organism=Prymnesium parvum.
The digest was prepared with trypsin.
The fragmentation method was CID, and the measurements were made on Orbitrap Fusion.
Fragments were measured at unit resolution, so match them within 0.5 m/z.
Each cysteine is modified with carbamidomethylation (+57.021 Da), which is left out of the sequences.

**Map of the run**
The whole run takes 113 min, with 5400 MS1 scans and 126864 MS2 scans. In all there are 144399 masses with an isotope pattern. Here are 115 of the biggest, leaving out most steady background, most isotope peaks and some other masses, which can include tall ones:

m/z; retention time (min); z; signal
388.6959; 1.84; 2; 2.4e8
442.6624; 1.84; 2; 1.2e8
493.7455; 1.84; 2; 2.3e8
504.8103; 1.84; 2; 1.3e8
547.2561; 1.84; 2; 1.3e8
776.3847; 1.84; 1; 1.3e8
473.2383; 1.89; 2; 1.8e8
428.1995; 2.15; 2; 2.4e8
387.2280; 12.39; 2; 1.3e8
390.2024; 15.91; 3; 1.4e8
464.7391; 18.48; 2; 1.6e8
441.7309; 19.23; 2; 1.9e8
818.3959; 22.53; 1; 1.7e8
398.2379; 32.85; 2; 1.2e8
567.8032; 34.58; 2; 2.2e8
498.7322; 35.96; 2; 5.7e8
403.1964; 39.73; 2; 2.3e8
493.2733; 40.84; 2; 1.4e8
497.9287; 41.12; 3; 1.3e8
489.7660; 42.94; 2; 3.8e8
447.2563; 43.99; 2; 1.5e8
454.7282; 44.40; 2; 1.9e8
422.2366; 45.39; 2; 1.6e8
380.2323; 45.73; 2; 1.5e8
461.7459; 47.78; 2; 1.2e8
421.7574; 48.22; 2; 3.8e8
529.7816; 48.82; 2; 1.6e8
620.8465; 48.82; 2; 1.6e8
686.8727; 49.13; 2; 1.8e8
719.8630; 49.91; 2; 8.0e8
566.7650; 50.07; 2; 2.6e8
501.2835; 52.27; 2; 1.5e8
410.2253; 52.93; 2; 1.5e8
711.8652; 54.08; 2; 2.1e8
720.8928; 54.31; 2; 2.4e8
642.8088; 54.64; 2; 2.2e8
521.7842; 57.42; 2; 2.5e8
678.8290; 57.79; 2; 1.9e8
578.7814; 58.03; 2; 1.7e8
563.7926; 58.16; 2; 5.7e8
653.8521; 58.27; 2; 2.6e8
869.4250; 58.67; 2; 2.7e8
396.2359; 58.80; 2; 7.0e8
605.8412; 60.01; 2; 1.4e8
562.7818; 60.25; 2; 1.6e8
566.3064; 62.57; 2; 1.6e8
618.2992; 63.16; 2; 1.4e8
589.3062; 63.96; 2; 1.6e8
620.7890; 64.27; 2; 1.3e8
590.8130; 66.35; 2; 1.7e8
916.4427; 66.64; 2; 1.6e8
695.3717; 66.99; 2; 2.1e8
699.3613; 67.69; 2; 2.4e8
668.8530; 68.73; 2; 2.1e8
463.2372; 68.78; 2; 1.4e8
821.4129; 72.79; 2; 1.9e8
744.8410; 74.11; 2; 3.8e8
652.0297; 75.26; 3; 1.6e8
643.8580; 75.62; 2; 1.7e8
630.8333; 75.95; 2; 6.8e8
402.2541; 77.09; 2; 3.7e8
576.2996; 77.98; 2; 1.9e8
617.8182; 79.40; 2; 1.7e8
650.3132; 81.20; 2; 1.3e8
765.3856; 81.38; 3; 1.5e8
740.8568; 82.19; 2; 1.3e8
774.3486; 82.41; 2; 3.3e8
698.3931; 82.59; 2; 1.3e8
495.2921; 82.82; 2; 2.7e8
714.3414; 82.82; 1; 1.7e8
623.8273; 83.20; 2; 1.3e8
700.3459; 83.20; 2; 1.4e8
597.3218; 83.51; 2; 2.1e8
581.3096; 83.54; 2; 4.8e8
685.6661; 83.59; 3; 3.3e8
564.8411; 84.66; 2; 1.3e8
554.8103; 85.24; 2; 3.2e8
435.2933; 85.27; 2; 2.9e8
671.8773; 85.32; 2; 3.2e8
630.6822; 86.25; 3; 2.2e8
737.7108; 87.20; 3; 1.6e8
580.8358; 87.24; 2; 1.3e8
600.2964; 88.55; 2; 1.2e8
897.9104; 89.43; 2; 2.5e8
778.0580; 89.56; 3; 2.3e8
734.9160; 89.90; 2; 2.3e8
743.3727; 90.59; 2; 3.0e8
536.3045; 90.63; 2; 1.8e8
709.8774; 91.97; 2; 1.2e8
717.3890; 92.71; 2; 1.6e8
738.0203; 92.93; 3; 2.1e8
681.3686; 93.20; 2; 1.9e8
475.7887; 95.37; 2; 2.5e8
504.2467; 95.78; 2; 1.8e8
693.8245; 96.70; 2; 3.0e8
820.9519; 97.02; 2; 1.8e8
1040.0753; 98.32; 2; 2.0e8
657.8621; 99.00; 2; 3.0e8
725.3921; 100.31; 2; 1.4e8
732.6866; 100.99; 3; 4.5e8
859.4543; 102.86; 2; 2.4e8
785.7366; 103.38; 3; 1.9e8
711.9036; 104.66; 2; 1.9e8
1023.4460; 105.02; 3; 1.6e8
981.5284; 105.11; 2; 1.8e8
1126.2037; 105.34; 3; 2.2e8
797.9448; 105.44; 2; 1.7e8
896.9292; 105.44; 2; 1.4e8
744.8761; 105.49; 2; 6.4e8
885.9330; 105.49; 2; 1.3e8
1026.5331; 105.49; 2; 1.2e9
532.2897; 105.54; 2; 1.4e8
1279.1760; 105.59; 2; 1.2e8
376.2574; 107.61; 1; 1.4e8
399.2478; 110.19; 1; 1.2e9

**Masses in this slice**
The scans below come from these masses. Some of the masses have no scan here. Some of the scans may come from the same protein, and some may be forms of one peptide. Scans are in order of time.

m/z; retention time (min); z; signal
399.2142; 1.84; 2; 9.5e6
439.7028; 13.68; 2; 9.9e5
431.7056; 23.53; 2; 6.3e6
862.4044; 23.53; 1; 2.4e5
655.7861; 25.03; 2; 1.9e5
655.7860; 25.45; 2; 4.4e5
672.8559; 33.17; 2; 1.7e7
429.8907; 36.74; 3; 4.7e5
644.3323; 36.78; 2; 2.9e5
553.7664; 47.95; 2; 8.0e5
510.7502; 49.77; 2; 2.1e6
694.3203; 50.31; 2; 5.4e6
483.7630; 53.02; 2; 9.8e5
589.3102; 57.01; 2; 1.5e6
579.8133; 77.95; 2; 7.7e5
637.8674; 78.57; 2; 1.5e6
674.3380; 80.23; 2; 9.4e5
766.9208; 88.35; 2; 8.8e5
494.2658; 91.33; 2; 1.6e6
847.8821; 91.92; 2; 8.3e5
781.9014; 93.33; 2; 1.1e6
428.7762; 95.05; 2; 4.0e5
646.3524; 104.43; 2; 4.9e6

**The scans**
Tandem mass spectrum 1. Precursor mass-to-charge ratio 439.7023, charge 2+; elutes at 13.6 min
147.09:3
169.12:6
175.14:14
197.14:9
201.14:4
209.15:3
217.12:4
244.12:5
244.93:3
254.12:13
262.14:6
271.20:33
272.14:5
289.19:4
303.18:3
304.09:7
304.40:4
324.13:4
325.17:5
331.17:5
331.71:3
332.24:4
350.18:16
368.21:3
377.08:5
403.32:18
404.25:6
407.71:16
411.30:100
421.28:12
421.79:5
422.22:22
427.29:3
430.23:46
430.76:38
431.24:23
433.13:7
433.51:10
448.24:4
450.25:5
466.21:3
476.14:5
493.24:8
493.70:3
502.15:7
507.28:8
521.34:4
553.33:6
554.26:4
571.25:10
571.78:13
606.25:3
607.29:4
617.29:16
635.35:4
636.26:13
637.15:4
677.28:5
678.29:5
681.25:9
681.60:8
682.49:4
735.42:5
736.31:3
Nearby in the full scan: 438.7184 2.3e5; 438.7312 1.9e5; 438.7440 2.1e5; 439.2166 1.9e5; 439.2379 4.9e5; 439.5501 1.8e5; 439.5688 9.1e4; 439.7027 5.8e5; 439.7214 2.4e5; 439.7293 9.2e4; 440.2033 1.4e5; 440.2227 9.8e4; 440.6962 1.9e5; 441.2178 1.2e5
Proposed peptides:
1. M[Oxidation]NDVVER | 98%
Peak annotations:
175.14	y1
244.12	b2-H2O
262.14	b2
304.09	y2
377.08	b3
403.32	y3
404.25	y3 13C
430.23	p-H2O++
476.14	b4
617.29	y5

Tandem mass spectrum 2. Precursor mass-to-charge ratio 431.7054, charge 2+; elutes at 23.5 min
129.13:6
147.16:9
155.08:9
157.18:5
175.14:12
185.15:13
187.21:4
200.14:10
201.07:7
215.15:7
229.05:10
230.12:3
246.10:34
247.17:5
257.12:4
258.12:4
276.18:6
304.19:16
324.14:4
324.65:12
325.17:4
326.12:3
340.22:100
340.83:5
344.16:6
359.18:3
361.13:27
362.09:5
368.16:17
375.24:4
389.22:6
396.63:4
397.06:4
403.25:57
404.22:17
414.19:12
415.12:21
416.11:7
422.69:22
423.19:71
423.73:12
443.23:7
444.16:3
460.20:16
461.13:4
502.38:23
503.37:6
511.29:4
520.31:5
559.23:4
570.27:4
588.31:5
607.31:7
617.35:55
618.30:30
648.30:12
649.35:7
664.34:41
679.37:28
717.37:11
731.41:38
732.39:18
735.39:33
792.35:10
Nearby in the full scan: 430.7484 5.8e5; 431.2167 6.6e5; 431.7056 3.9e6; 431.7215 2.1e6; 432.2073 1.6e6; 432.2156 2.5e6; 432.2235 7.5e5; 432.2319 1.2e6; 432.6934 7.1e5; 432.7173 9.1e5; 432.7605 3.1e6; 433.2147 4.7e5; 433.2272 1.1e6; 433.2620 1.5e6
Relative to scan 1, this peptide measures about 15.99 Da lighter. The peaks in common include that scan's y1, y2, y3 and y5. Moved by the same mass: that scan's b2 to 246.10, b3 to 361.13, b4 to 460.20.
Proposed peptides:
1. MNDVVER | 99%
Peak annotations:
157.18	y1-H2O
175.14	y1
229.05	b2-NH3
246.10	b2
304.19	y2
344.16	b3-NH3
361.13	b3
362.09	b3 13C
403.25	y3
404.22	y3 13C
423.19	p-H2O++
443.23	b4-NH3
460.20	b4
461.13	b4 13C
502.38	y4
503.37	y4 13C
559.23	b5
617.35	y5
618.30	y5 13C
731.41	y6
732.39	y6 13C

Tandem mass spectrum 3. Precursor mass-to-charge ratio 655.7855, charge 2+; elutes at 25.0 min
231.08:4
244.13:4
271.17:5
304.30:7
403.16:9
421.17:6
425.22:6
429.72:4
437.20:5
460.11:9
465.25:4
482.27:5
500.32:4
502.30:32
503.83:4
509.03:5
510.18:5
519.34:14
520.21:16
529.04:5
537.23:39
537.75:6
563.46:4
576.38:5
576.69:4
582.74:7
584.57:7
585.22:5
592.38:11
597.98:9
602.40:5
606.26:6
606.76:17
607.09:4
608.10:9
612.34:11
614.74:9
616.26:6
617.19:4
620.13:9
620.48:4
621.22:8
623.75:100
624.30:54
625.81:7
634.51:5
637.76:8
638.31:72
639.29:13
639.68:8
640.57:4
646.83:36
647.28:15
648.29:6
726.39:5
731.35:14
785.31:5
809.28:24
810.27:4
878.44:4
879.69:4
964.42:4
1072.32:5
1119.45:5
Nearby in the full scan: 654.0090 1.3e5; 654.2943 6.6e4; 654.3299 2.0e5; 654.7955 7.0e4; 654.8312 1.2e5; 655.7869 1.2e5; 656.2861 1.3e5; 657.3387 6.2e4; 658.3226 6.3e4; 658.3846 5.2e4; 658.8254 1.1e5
Compared with scan 1, this peptide measures about 432.17 Da heavier. The peaks in common include scan 1's y2 and y3. Moved by the same mass: that scan's b3 to 809.28 (b6 here).
Proposed peptides:
1. [Acetyl]-M[Oxidation]DKM[Oxidation]NDVVER | 99%
Peak annotations:
304.30	y2
403.16	y3
502.30	y4
503.83	y8++
646.83	p-H2O++
731.35	y6
809.28	b6
810.27	b6 13C
878.44	y7
1119.45	b9-NH3

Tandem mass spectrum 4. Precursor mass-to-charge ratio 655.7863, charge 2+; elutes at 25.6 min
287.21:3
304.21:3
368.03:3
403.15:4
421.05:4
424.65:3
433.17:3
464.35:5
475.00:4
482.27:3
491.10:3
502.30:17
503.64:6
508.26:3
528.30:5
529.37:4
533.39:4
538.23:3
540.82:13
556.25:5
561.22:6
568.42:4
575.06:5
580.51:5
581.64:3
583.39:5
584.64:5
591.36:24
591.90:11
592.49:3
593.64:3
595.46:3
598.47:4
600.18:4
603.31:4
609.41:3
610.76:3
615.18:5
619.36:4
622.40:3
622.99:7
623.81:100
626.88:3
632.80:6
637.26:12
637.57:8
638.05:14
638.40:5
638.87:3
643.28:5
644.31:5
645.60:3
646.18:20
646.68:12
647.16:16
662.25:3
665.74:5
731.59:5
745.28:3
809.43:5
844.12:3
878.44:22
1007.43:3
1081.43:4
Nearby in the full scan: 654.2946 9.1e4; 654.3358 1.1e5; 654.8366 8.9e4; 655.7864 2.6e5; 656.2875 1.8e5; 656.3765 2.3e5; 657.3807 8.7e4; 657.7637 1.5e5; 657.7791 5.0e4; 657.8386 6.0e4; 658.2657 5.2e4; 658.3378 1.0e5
Same precursor as scan 3. Recurring here: that scan's b6, y2, y4, y6 and y7.
Proposed peptides:
1. [Acetyl]-M[Oxidation]DKM[Oxidation]NDVVER | 99%
Peak annotations:
304.21	y2
433.17	b3
502.30	y4
646.68	p-H2O++
731.59	y6
809.43	b6
878.44	y7
1007.43	b8

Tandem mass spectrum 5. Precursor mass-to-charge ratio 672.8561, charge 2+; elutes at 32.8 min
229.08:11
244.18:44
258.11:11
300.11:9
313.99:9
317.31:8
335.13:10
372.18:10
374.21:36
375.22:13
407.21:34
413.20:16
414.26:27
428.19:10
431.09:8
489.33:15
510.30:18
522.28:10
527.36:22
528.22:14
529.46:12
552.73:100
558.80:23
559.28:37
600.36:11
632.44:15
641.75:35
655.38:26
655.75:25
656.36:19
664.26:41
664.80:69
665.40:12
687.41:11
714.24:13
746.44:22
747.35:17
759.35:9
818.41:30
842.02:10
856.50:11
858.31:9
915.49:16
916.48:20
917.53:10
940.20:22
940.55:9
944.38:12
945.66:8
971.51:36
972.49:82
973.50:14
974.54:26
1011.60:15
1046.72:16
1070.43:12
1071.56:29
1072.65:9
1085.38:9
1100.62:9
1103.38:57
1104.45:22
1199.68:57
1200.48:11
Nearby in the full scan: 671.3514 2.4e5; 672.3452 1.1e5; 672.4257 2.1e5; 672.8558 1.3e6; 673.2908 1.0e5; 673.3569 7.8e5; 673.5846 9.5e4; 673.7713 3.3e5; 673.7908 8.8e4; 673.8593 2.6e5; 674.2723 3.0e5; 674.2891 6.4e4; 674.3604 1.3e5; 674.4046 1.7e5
Proposed peptides:
1. VEATGLREDVQK | 90%
Peak annotations:
229.08	b2
258.11	y2-NH3
300.11	b3
374.21	y3
375.22	y3 13C
489.33	y4
559.28	y10++
664.26	p-H2O++
664.80	p-NH3++
856.50	b8
944.38	y8
971.51	b9
1070.43	b10

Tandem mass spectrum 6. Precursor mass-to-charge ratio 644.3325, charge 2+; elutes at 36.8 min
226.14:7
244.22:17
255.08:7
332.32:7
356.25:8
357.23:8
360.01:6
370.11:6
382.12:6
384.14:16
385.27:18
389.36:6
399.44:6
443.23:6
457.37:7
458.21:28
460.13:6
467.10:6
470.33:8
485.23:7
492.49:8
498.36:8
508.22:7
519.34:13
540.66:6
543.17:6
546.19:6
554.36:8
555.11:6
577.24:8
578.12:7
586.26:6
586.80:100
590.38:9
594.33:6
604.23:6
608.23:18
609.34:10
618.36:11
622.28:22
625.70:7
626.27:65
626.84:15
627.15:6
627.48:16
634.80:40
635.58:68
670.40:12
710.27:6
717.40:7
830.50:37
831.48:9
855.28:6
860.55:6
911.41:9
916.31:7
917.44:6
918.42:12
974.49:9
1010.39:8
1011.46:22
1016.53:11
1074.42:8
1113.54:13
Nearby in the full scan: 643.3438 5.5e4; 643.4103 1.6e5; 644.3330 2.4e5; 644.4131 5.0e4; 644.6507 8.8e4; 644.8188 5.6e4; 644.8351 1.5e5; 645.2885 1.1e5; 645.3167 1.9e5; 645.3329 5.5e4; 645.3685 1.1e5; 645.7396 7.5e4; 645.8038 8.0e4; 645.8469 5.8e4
Proposed peptides:
1. DRADLVVTNER | 99%
Peak annotations:
244.22	a2
255.08	b2-NH3
385.27	b7++
458.21	b4
519.34	y4
554.36	b5-NH3
586.80	y10++
618.36	y5
635.58	p-H2O++
670.40	b6
717.40	y6
830.50	y7
831.48	y7 13C
1016.53	y9
1113.54	b10

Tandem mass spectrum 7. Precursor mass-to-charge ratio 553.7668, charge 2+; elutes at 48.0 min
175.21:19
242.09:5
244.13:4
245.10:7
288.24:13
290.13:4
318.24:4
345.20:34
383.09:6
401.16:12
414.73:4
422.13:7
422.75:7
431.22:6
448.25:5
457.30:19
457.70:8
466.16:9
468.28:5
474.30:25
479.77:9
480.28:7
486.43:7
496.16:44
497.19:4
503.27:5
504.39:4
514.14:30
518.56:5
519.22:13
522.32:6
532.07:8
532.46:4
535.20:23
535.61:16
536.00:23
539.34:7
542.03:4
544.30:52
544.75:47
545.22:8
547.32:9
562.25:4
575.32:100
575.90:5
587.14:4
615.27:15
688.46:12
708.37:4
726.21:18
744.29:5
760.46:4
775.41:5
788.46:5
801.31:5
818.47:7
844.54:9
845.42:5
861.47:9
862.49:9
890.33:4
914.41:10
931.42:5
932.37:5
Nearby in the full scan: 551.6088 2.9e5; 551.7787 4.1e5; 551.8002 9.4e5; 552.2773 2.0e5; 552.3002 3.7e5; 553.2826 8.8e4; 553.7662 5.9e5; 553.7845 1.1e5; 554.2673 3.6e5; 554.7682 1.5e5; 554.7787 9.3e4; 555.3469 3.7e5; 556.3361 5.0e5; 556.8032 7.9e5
Proposed peptides:
1. ESDSITEGLR | 98%
Peak annotations:
175.21	y1
288.24	y2
345.20	y3
401.16	b4-H2O
457.30	y4-NH3
474.30	y4
544.30	p-H2O++
575.32	y5
615.27	b6-H2O
688.46	y6
744.29	b7-H2O
775.41	y7
801.31	b8-H2O
914.41	b9-H2O
932.37	b9

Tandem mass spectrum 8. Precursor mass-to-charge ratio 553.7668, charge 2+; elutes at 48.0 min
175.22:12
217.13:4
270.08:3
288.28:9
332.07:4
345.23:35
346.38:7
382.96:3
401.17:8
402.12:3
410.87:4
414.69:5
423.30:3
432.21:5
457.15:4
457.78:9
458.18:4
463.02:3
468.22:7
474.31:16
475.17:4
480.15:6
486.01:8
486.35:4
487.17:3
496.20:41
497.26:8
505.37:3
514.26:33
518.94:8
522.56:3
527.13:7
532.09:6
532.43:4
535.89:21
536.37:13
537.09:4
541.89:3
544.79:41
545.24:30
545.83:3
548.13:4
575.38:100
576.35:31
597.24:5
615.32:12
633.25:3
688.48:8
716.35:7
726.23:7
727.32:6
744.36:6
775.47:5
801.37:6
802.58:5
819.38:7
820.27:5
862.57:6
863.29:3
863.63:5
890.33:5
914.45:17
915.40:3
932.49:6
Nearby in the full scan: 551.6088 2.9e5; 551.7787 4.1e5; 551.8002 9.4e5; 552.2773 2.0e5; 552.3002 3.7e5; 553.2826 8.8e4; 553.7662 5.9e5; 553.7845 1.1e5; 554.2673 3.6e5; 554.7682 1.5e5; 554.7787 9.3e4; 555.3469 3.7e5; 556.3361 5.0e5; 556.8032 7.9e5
Same precursor as scan 7 and at about the same time. The peaks in common include that scan's b9, y1, y2, y3, y4, y5, y6 and y7.
Proposed peptides:
1. ESDSITEGLR | 99%
Peak annotations:
175.22	y1
217.13	b2
288.28	y2
332.07	b3
345.23	y3
401.17	b4-H2O
402.12	b4-H2O 13C
474.31	y4
475.17	y4 13C
514.26	b5-H2O
544.79	p-H2O++
575.38	y5
576.35	y5 13C
615.32	b6-H2O
633.25	b6
688.48	y6
744.36	b7-H2O
775.47	y7
801.37	b8-H2O
819.38	b8
914.45	b9-H2O
915.40	b9-H2O 13C
932.49	b9

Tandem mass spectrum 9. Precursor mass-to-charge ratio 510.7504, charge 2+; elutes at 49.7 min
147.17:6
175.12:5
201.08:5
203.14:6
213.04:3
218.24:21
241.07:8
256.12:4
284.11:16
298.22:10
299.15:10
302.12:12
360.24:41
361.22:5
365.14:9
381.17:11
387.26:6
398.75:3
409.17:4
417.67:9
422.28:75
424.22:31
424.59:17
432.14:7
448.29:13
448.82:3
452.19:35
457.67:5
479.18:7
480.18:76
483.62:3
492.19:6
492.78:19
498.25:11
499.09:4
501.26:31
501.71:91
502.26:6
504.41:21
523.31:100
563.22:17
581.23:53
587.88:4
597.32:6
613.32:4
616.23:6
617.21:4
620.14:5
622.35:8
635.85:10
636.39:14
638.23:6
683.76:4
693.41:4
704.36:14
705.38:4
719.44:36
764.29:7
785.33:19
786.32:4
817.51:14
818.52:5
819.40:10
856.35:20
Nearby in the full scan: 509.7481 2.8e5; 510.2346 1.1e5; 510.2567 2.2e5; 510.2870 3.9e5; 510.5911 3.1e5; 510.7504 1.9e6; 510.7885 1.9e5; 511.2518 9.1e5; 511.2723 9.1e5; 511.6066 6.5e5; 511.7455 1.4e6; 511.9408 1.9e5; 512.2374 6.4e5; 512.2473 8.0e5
Proposed peptides:
1. EGDPVTGFAK | 99%
Peak annotations:
147.17	y1
201.08	y2-NH3
218.24	y2
284.11	b3-H2O
302.12	b3
360.24	y7++
365.14	y3
381.17	b4-H2O
417.67	y8++
422.28	y4
480.18	b5-H2O
498.25	b5
499.09	b5 13C
501.71	p-H2O++
523.31	y5
581.23	b6-H2O
622.35	y6
638.23	b7-H2O
719.44	y7
785.33	b8-H2O
786.32	b8-H2O 13C
817.51	y8-NH3
818.52	y8-NH3 13C
856.35	b9-H2O

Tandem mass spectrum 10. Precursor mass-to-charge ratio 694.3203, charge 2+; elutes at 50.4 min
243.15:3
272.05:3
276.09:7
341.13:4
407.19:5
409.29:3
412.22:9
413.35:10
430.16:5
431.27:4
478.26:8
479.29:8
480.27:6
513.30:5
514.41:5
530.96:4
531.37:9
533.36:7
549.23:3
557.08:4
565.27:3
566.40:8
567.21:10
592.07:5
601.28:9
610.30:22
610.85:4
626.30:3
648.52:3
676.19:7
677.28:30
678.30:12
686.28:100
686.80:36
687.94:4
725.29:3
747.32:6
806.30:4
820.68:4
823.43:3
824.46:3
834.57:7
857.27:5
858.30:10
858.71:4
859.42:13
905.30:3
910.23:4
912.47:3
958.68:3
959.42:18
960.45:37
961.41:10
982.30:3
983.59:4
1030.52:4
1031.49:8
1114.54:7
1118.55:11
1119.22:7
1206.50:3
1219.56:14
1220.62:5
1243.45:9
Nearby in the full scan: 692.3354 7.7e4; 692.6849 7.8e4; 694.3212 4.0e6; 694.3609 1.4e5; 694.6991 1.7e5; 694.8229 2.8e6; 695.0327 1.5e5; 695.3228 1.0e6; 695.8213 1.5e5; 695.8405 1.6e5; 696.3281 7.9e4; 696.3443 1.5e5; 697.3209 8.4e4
Proposed peptides:
1. AVTSATYESAMEK | 99%
Peak annotations:
272.05	b3
276.09	y2
341.13	b4-H2O
407.19	y3
412.22	b5-H2O
430.16	b5
478.26	y4
513.30	b6-H2O
531.37	b6
565.27	y5
677.28	y6-NH3
678.30	y6-NH3 13C
686.28	p-NH3++
823.43	b8
857.27	y7

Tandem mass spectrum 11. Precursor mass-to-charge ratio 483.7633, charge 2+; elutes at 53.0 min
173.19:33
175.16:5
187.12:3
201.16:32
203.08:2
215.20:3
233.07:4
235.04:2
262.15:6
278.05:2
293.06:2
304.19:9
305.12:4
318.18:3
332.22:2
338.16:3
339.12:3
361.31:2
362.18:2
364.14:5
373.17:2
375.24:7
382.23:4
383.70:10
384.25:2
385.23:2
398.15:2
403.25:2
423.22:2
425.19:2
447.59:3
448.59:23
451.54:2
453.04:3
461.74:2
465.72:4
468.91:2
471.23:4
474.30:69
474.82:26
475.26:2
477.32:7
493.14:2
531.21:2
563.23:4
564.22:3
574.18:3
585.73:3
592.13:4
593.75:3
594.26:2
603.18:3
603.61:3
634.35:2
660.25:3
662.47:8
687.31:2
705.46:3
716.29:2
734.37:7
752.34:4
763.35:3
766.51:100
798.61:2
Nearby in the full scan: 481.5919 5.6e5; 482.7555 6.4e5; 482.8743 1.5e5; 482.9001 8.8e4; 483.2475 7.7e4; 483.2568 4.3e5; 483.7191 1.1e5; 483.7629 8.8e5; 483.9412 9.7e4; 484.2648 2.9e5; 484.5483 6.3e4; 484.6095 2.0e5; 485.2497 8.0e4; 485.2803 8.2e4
Proposed peptides:
1. TVYEVISR | 99%
Peak annotations:
173.19	a2
175.16	y1
201.16	b2
262.15	y2
364.14	b3
375.24	y3
383.70	y6++
474.30	y4
474.82	p-H2O++
493.14	b4
687.31	b6-H2O
705.46	b6
766.51	y6

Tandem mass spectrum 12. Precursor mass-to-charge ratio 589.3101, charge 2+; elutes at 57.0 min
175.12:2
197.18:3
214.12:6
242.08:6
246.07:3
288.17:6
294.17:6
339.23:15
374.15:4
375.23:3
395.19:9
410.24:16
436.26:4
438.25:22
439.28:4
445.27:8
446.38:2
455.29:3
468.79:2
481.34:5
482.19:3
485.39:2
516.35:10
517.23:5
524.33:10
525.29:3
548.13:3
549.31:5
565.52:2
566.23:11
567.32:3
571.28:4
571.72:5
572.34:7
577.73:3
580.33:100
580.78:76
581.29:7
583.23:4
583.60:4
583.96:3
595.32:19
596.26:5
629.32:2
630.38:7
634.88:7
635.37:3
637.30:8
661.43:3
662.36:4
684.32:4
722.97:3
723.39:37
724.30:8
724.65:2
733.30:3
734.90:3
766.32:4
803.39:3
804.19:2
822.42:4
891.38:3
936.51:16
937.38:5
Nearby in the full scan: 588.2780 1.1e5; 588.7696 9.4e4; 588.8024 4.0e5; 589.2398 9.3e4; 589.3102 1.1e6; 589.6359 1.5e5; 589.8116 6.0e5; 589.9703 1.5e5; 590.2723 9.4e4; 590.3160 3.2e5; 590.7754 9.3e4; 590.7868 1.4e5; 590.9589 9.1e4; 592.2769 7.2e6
Proposed peptides:
1. QLNVQAETFK | 99%
Peak annotations:
214.12	a2
242.08	b2
294.17	y2
339.23	b3-NH3
395.19	y3
438.25	b4-NH3
439.28	b4-NH3 13C
455.29	b4
516.35	y9-H2O++
524.33	y4
566.23	b5-NH3
567.32	b5-NH3 13C
580.33	p-H2O++
583.23	b5
595.32	y5
596.26	y5 13C
637.30	b6-NH3
723.39	y6
724.30	y6 13C
766.32	b7-NH3
822.42	y7
936.51	y8
937.38	y8 13C

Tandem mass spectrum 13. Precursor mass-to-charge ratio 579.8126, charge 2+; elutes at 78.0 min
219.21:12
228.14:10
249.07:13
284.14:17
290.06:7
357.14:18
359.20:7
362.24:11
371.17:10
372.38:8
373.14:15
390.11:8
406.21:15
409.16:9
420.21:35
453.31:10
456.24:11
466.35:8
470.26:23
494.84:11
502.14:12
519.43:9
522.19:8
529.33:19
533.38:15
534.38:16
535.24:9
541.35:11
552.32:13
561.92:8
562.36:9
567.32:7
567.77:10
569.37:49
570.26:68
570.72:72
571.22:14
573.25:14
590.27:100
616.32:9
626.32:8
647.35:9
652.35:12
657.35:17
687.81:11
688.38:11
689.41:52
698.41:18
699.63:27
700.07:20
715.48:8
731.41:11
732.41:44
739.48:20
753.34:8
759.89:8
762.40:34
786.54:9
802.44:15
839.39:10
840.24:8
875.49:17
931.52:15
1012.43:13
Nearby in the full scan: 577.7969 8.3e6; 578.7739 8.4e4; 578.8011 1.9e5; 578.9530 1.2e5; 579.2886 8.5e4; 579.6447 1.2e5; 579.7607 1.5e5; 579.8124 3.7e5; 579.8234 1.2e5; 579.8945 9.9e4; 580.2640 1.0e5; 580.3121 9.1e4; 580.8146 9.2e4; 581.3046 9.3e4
Proposed peptides:
1. LNELVGINMR | 98%
Peak annotations:
228.14	b2
357.14	b3
420.21	y3
453.31	b4-NH3
466.35	y8++
470.26	b4
533.38	y4
541.35	a5
552.32	b5-NH3
569.37	b5
570.72	p-H2O++
573.25	y5-NH3
590.27	y5
626.32	b6
689.41	y6
739.48	b7
802.44	y7
931.52	y8

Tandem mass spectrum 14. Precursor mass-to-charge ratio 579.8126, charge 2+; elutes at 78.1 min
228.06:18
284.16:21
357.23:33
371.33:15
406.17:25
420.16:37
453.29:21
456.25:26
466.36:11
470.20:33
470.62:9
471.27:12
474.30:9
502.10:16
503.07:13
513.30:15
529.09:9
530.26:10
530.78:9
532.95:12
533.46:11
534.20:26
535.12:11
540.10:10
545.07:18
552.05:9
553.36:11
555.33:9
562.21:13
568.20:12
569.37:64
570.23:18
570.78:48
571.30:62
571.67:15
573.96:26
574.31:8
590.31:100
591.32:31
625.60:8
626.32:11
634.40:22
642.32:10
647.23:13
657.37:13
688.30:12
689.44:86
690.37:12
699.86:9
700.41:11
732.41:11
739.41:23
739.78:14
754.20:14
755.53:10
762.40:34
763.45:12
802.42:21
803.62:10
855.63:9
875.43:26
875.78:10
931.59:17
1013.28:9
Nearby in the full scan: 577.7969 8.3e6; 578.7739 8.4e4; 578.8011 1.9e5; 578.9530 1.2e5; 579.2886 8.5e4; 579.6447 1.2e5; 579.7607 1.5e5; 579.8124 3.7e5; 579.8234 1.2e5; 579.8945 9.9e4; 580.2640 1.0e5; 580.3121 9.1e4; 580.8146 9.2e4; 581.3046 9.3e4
The same precursor as scan 13 and at about the same time. The peaks in common include that scan's b7, y3, y4, y5, y6, y7, y8 and y8++.
Proposed peptides:
1. LNELVGINMR | 98%
Peak annotations:
228.06	b2
357.23	b3
420.16	y3
453.29	b4-NH3
466.36	y8++
470.20	b4
533.46	y4
569.37	b5
570.23	b5 13C
570.78	p-H2O++
590.31	y5
591.32	y5 13C
626.32	b6
689.44	y6
690.37	y6 13C
739.41	b7
802.42	y7
931.59	y8

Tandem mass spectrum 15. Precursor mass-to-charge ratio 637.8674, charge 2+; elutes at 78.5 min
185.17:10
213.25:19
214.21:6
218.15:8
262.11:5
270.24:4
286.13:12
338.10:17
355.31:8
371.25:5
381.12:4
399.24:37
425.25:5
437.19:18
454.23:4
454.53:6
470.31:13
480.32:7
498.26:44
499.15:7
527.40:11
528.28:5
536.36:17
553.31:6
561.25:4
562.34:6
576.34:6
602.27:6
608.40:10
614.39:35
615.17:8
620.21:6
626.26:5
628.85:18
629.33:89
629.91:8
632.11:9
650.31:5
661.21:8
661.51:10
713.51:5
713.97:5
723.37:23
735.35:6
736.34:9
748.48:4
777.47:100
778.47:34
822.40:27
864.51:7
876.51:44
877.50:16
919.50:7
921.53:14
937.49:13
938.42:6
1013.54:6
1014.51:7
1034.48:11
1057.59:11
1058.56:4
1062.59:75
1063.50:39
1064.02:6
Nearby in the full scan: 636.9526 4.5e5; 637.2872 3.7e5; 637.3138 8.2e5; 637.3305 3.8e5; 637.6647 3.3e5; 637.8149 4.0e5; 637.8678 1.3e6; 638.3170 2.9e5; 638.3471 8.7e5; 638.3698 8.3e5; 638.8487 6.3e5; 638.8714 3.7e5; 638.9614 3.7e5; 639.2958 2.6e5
Proposed peptides:
1. LVGEVYSPLVAK | 99%
Peak annotations:
185.17	a2
213.25	b2
218.15	y2
270.24	b3
371.25	a4
399.24	b4
470.31	a5
480.32	b5-H2O
498.26	b5
499.15	b5 13C
527.40	y5
528.28	y5 13C
614.39	y6
629.33	p-H2O++
748.48	b7
777.47	y7
778.47	y7 13C
876.51	y8
877.50	y8 13C
1057.59	b10
1058.56	b10 13C
1062.59	y10
1063.50	y10 13C

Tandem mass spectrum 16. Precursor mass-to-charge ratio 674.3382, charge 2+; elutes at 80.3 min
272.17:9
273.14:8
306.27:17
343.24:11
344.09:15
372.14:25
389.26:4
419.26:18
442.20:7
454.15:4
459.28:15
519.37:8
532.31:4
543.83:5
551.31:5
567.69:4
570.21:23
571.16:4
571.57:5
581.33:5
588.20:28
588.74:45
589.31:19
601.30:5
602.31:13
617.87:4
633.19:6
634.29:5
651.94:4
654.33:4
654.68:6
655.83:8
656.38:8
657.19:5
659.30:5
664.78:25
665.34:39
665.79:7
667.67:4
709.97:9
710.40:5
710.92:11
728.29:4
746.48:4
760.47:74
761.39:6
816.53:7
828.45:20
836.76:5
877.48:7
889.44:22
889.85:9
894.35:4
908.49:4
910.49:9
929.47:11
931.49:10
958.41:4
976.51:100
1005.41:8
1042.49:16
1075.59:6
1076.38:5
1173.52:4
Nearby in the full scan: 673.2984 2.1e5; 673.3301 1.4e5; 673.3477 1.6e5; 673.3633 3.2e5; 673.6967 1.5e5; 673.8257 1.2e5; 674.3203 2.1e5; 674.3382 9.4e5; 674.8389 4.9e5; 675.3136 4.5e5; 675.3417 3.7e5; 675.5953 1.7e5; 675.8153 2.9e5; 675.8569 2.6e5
Proposed peptides:
1. GTNVSEPMLIMR | 99%
Peak annotations:
306.27	y2
344.09	a4
372.14	b4
419.26	y3
442.20	b5-NH3
459.28	b5
532.31	y4
570.21	b6-H2O
588.20	b6
665.34	p-H2O++
760.47	y6
761.39	y6 13C
816.53	b8
889.44	y7
929.47	b9
958.41	y8-H2O
976.51	y8
1042.49	b10
1075.59	y9
1173.52	b11

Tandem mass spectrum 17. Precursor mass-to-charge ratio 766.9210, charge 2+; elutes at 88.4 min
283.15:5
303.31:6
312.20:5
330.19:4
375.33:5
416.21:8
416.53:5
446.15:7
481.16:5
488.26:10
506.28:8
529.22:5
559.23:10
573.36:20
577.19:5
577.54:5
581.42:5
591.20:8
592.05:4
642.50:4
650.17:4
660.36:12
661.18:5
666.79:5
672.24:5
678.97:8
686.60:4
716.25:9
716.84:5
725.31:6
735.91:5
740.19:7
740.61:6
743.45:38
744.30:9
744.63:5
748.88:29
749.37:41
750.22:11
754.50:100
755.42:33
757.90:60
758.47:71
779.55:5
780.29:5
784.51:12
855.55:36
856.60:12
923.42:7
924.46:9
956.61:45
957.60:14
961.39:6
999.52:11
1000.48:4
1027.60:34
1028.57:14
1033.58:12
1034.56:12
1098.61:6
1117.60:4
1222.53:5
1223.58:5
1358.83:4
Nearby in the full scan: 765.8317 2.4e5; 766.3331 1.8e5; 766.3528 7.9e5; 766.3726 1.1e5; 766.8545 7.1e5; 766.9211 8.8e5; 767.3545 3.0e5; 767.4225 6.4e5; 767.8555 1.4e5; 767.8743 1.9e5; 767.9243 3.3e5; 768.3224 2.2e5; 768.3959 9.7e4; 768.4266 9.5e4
Proposed peptides:
1. LSFSAATTPQILQR | 99%
Peak annotations:
303.31	y2
330.19	b3-H2O
416.21	y3
488.26	b5-H2O
506.28	b5
529.22	y4
559.23	b6-H2O
577.19	b6
660.36	b7-H2O
661.18	b7-H2O 13C
754.50	y6
755.42	y6 13C
757.90	p-H2O++
779.55	b8
855.55	y7
856.60	y7 13C
956.61	y8
957.60	y8 13C
1027.60	y9
1028.57	y9 13C
1098.61	y10
1117.60	b11
1358.83	b13

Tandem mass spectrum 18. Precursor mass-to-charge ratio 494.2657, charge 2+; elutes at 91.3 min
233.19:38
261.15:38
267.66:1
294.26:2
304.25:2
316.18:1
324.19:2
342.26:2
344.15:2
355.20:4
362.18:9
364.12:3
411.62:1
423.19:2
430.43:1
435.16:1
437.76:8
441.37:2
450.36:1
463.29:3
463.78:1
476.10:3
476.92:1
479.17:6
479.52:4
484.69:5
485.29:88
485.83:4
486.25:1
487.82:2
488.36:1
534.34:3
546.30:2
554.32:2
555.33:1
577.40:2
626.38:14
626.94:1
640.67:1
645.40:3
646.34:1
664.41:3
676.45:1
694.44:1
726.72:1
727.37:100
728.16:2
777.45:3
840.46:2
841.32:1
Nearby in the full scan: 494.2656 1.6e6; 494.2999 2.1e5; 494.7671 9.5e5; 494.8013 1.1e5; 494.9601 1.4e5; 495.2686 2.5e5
Proposed peptides:
1. FLTFGQFK | 99%
Peak annotations:
233.19	a2
261.15	b2
294.26	y2
344.15	b3-H2O
355.20	y6-H2O++
362.18	b3
364.12	y6++
479.17	y4
485.29	p-H2O++
626.38	y5
727.37	y6
840.46	y7

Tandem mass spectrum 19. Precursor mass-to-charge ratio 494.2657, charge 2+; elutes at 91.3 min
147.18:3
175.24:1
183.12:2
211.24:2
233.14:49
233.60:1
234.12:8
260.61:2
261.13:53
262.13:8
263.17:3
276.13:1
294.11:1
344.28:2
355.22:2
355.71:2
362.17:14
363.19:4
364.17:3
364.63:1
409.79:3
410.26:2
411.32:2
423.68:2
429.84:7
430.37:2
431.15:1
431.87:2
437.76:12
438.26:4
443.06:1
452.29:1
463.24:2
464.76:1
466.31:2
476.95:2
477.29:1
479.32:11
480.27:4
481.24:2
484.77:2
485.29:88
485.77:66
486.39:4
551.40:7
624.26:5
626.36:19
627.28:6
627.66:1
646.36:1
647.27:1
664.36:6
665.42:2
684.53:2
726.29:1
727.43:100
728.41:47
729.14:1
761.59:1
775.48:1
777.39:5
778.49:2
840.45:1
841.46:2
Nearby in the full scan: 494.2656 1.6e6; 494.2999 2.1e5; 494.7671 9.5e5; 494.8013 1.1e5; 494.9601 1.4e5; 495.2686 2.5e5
The same precursor as scan 18 and at about the same time. The peaks in common include scan 18's b2, b3, y4, y5 and y6.
Proposed peptides:
1. FLTFGQFK | 99%
Peak annotations:
147.18	y1
233.14	a2
261.13	b2
344.28	b3-H2O
355.22	y6-H2O++
362.17	b3
363.19	b3 13C
479.32	y4
480.27	y4 13C
485.29	p-H2O++
626.36	y5
627.28	y5 13C
727.43	y6
728.41	y6 13C
841.46	b7

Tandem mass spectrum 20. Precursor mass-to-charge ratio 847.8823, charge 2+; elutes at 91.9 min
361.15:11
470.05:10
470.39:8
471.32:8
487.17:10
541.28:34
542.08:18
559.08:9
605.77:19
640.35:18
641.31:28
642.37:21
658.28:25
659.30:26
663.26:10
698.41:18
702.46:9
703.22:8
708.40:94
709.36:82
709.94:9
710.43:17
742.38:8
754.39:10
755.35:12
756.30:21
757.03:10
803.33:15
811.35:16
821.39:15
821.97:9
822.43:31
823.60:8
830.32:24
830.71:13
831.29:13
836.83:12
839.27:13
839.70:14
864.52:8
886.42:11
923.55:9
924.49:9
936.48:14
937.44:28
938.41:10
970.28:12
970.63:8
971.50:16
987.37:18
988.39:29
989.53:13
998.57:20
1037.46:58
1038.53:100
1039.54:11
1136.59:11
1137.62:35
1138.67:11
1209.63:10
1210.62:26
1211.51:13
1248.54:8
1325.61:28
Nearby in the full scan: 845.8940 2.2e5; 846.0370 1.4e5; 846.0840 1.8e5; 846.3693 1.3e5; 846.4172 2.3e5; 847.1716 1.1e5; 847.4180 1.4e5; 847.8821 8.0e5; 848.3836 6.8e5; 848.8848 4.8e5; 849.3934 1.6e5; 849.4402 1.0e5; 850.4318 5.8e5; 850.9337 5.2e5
Proposed peptides:
1. EENDAVTDLPYSWR | 90%
Peak annotations:
361.15	y2
470.05	b4-H2O
541.28	b5-H2O
559.08	b5
640.35	b6-H2O
641.31	b6-NH3
658.28	b6
708.40	y5
742.38	b7-NH3
803.33	y6-H2O
821.39	y6
936.48	y7
970.63	b9-NH3
987.37	b9
1037.46	y8
1136.59	y9

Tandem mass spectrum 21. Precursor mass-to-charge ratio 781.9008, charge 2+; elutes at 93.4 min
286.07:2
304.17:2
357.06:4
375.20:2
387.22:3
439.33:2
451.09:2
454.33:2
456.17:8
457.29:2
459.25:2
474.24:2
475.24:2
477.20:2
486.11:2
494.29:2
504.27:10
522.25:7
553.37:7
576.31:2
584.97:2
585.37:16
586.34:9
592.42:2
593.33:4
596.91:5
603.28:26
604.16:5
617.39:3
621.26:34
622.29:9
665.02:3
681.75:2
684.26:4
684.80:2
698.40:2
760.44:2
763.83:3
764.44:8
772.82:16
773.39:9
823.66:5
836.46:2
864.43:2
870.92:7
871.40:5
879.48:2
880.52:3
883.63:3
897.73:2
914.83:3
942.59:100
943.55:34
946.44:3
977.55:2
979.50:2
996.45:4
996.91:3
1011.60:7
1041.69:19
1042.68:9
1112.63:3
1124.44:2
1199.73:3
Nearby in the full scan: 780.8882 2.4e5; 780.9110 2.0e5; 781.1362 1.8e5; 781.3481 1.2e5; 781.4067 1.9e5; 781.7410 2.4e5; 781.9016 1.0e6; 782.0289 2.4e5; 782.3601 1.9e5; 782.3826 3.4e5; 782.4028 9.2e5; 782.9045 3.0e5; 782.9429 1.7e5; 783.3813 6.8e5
Proposed peptides:
1. FSESAVPEVIELSR | 99%
Peak annotations:
504.27	y4 or b5-H2O
522.25	b5
593.33	a6
603.28	b6-H2O
604.16	b6-H2O 13C
617.39	y5
621.26	b6
622.29	b6 13C
665.02	y12++
772.82	p-H2O++
942.59	y8
943.55	y8 13C
946.44	b9
1041.69	y9
1042.68	y9 13C
1112.63	y10
1199.73	y11

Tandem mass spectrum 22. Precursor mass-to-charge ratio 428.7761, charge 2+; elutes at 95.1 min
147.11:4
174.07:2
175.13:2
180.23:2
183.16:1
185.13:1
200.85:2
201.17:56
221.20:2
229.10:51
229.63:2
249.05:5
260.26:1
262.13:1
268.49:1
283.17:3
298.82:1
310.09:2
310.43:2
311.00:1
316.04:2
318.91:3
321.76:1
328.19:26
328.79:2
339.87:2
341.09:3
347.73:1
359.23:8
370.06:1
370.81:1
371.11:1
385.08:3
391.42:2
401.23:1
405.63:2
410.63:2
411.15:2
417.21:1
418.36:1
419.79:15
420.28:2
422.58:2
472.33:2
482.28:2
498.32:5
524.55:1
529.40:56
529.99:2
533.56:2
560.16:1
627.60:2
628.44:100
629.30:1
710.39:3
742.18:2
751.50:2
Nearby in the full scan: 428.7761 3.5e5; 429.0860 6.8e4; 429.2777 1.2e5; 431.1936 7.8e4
Proposed peptides:
1. DLVGLVLK | 99%
Peak annotations:
147.11	y1
201.17	a2
229.10	b2
328.19	b3
359.23	y3
385.08	b4
419.79	p-H2O++
472.33	y4
498.32	b5
529.40	y5
628.44	y6
629.30	y6 13C
710.39	b7

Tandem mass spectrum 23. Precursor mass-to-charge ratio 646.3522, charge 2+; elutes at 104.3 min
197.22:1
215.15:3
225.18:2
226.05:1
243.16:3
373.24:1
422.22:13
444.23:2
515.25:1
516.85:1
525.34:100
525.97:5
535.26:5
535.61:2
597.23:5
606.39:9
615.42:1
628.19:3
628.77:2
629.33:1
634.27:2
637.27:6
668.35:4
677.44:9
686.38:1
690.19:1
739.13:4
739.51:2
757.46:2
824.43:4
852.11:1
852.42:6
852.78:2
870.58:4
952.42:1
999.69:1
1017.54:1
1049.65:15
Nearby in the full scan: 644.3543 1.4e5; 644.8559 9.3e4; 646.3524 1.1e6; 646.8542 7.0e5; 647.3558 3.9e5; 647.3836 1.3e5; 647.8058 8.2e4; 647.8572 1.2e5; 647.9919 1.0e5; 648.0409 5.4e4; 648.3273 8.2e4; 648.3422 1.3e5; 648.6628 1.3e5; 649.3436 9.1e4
Proposed peptides:
1. EIPQFAAIFQK | 99%
Peak annotations:
215.15	a2
243.16	b2
422.22	y3
525.34	y9++
535.26	y4
597.23	b5-H2O
606.39	y5
637.27	p-H2O++
668.35	b6-H2O
677.44	y6
686.38	b6
757.46	b7
824.43	y7
852.42	b8-H2O
870.58	b8
1017.54	b9
1049.65	y9

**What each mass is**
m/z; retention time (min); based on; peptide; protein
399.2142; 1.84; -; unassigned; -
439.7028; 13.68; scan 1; M[Oxidation]NDVVER; Uncharacterized protein (A0AB34JER3)
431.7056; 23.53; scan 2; MNDVVER; Uncharacterized protein (A0AB34JER3)
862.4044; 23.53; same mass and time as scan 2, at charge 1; MNDVVER; Uncharacterized protein (A0AB34JER3)
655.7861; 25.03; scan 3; [Acetyl]-M[Oxidation]DKM[Oxidation]NDVVER; Uncharacterized protein (A0AB34JER3)
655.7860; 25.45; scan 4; [Acetyl]-M[Oxidation]DKM[Oxidation]NDVVER; Uncharacterized protein (A0AB34JER3)
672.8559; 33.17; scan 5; VEATGLREDVQK; Uncharacterized protein (A0AB34JER3)
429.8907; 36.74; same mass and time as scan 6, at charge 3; DRADLVVTNER; AAA+ ATPase domain-containing protein (A0AB34KE80)
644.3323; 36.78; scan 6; DRADLVVTNER; AAA+ ATPase domain-containing protein (A0AB34KE80)
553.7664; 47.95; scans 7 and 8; ESDSITEGLR; AAA+ ATPase domain-containing protein (A0AB34KE80)
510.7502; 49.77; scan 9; EGDPVTGFAK; Uncharacterized protein (A0AB34JER3)
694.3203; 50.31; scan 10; AVTSATYESAMEK; Uncharacterized protein (A0AB34JER3)
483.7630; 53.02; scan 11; TVYEVISR; AAA+ ATPase domain-containing protein (A0AB34KE80)
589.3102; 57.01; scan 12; QLNVQAETFK; AAA+ ATPase domain-containing protein (A0AB34KE80)
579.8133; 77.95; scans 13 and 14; LNELVGINMR; AAA+ ATPase domain-containing protein (A0AB34KE80)
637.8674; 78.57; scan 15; LVGEVYSPLVAK; AAA+ ATPase domain-containing protein (A0AB34KE80)
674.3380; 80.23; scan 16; GTNVSEPMLIMR; AAA+ ATPase domain-containing protein (A0AB34KE80)
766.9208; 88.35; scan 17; LSFSAATTPQILQR; AAA+ ATPase domain-containing protein (A0AB34KE80)
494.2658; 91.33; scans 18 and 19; FLTFGQFK; AAA+ ATPase domain-containing protein (A0AB34KE80)
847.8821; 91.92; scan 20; EENDAVTDLPYSWR; AAA+ ATPase domain-containing protein (A0AB34KE80)
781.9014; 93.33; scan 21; FSESAVPEVIELSR; AAA+ ATPase domain-containing protein (A0AB34KE80)
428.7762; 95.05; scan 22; DLVGLVLK; AAA+ ATPase domain-containing protein (A0AB34KE80)
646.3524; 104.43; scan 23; EIPQFAAIFQK; Uncharacterized protein (A0AB34JER3)

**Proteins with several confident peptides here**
- Scans 1, 2, 3, 4, 5, 9, 10 and 23: 6 peptides of Uncharacterized protein (AB1Y20_022036, A0AB34JER3). These scans cover residues 1-10, 13-25, 179-201 and 389-398 of its 414 residues.
- Scans 6, 7, 8, 11, 12, 13, 14, 15, 16, 17, 18, 19, 20, 21 and 22: 12 peptides of AAA+ ATPase domain-containing protein (AB1Y20_001654, A0AB34KE80). These scans cover residues 109-120, 133-143, 823-830, 944-951, 1133-1146, 1151-1160, 1349-1358, 1402-1409, 1708-1717, 2021-2032, 2475-2488 and 2607-2620 of its 4505 residues.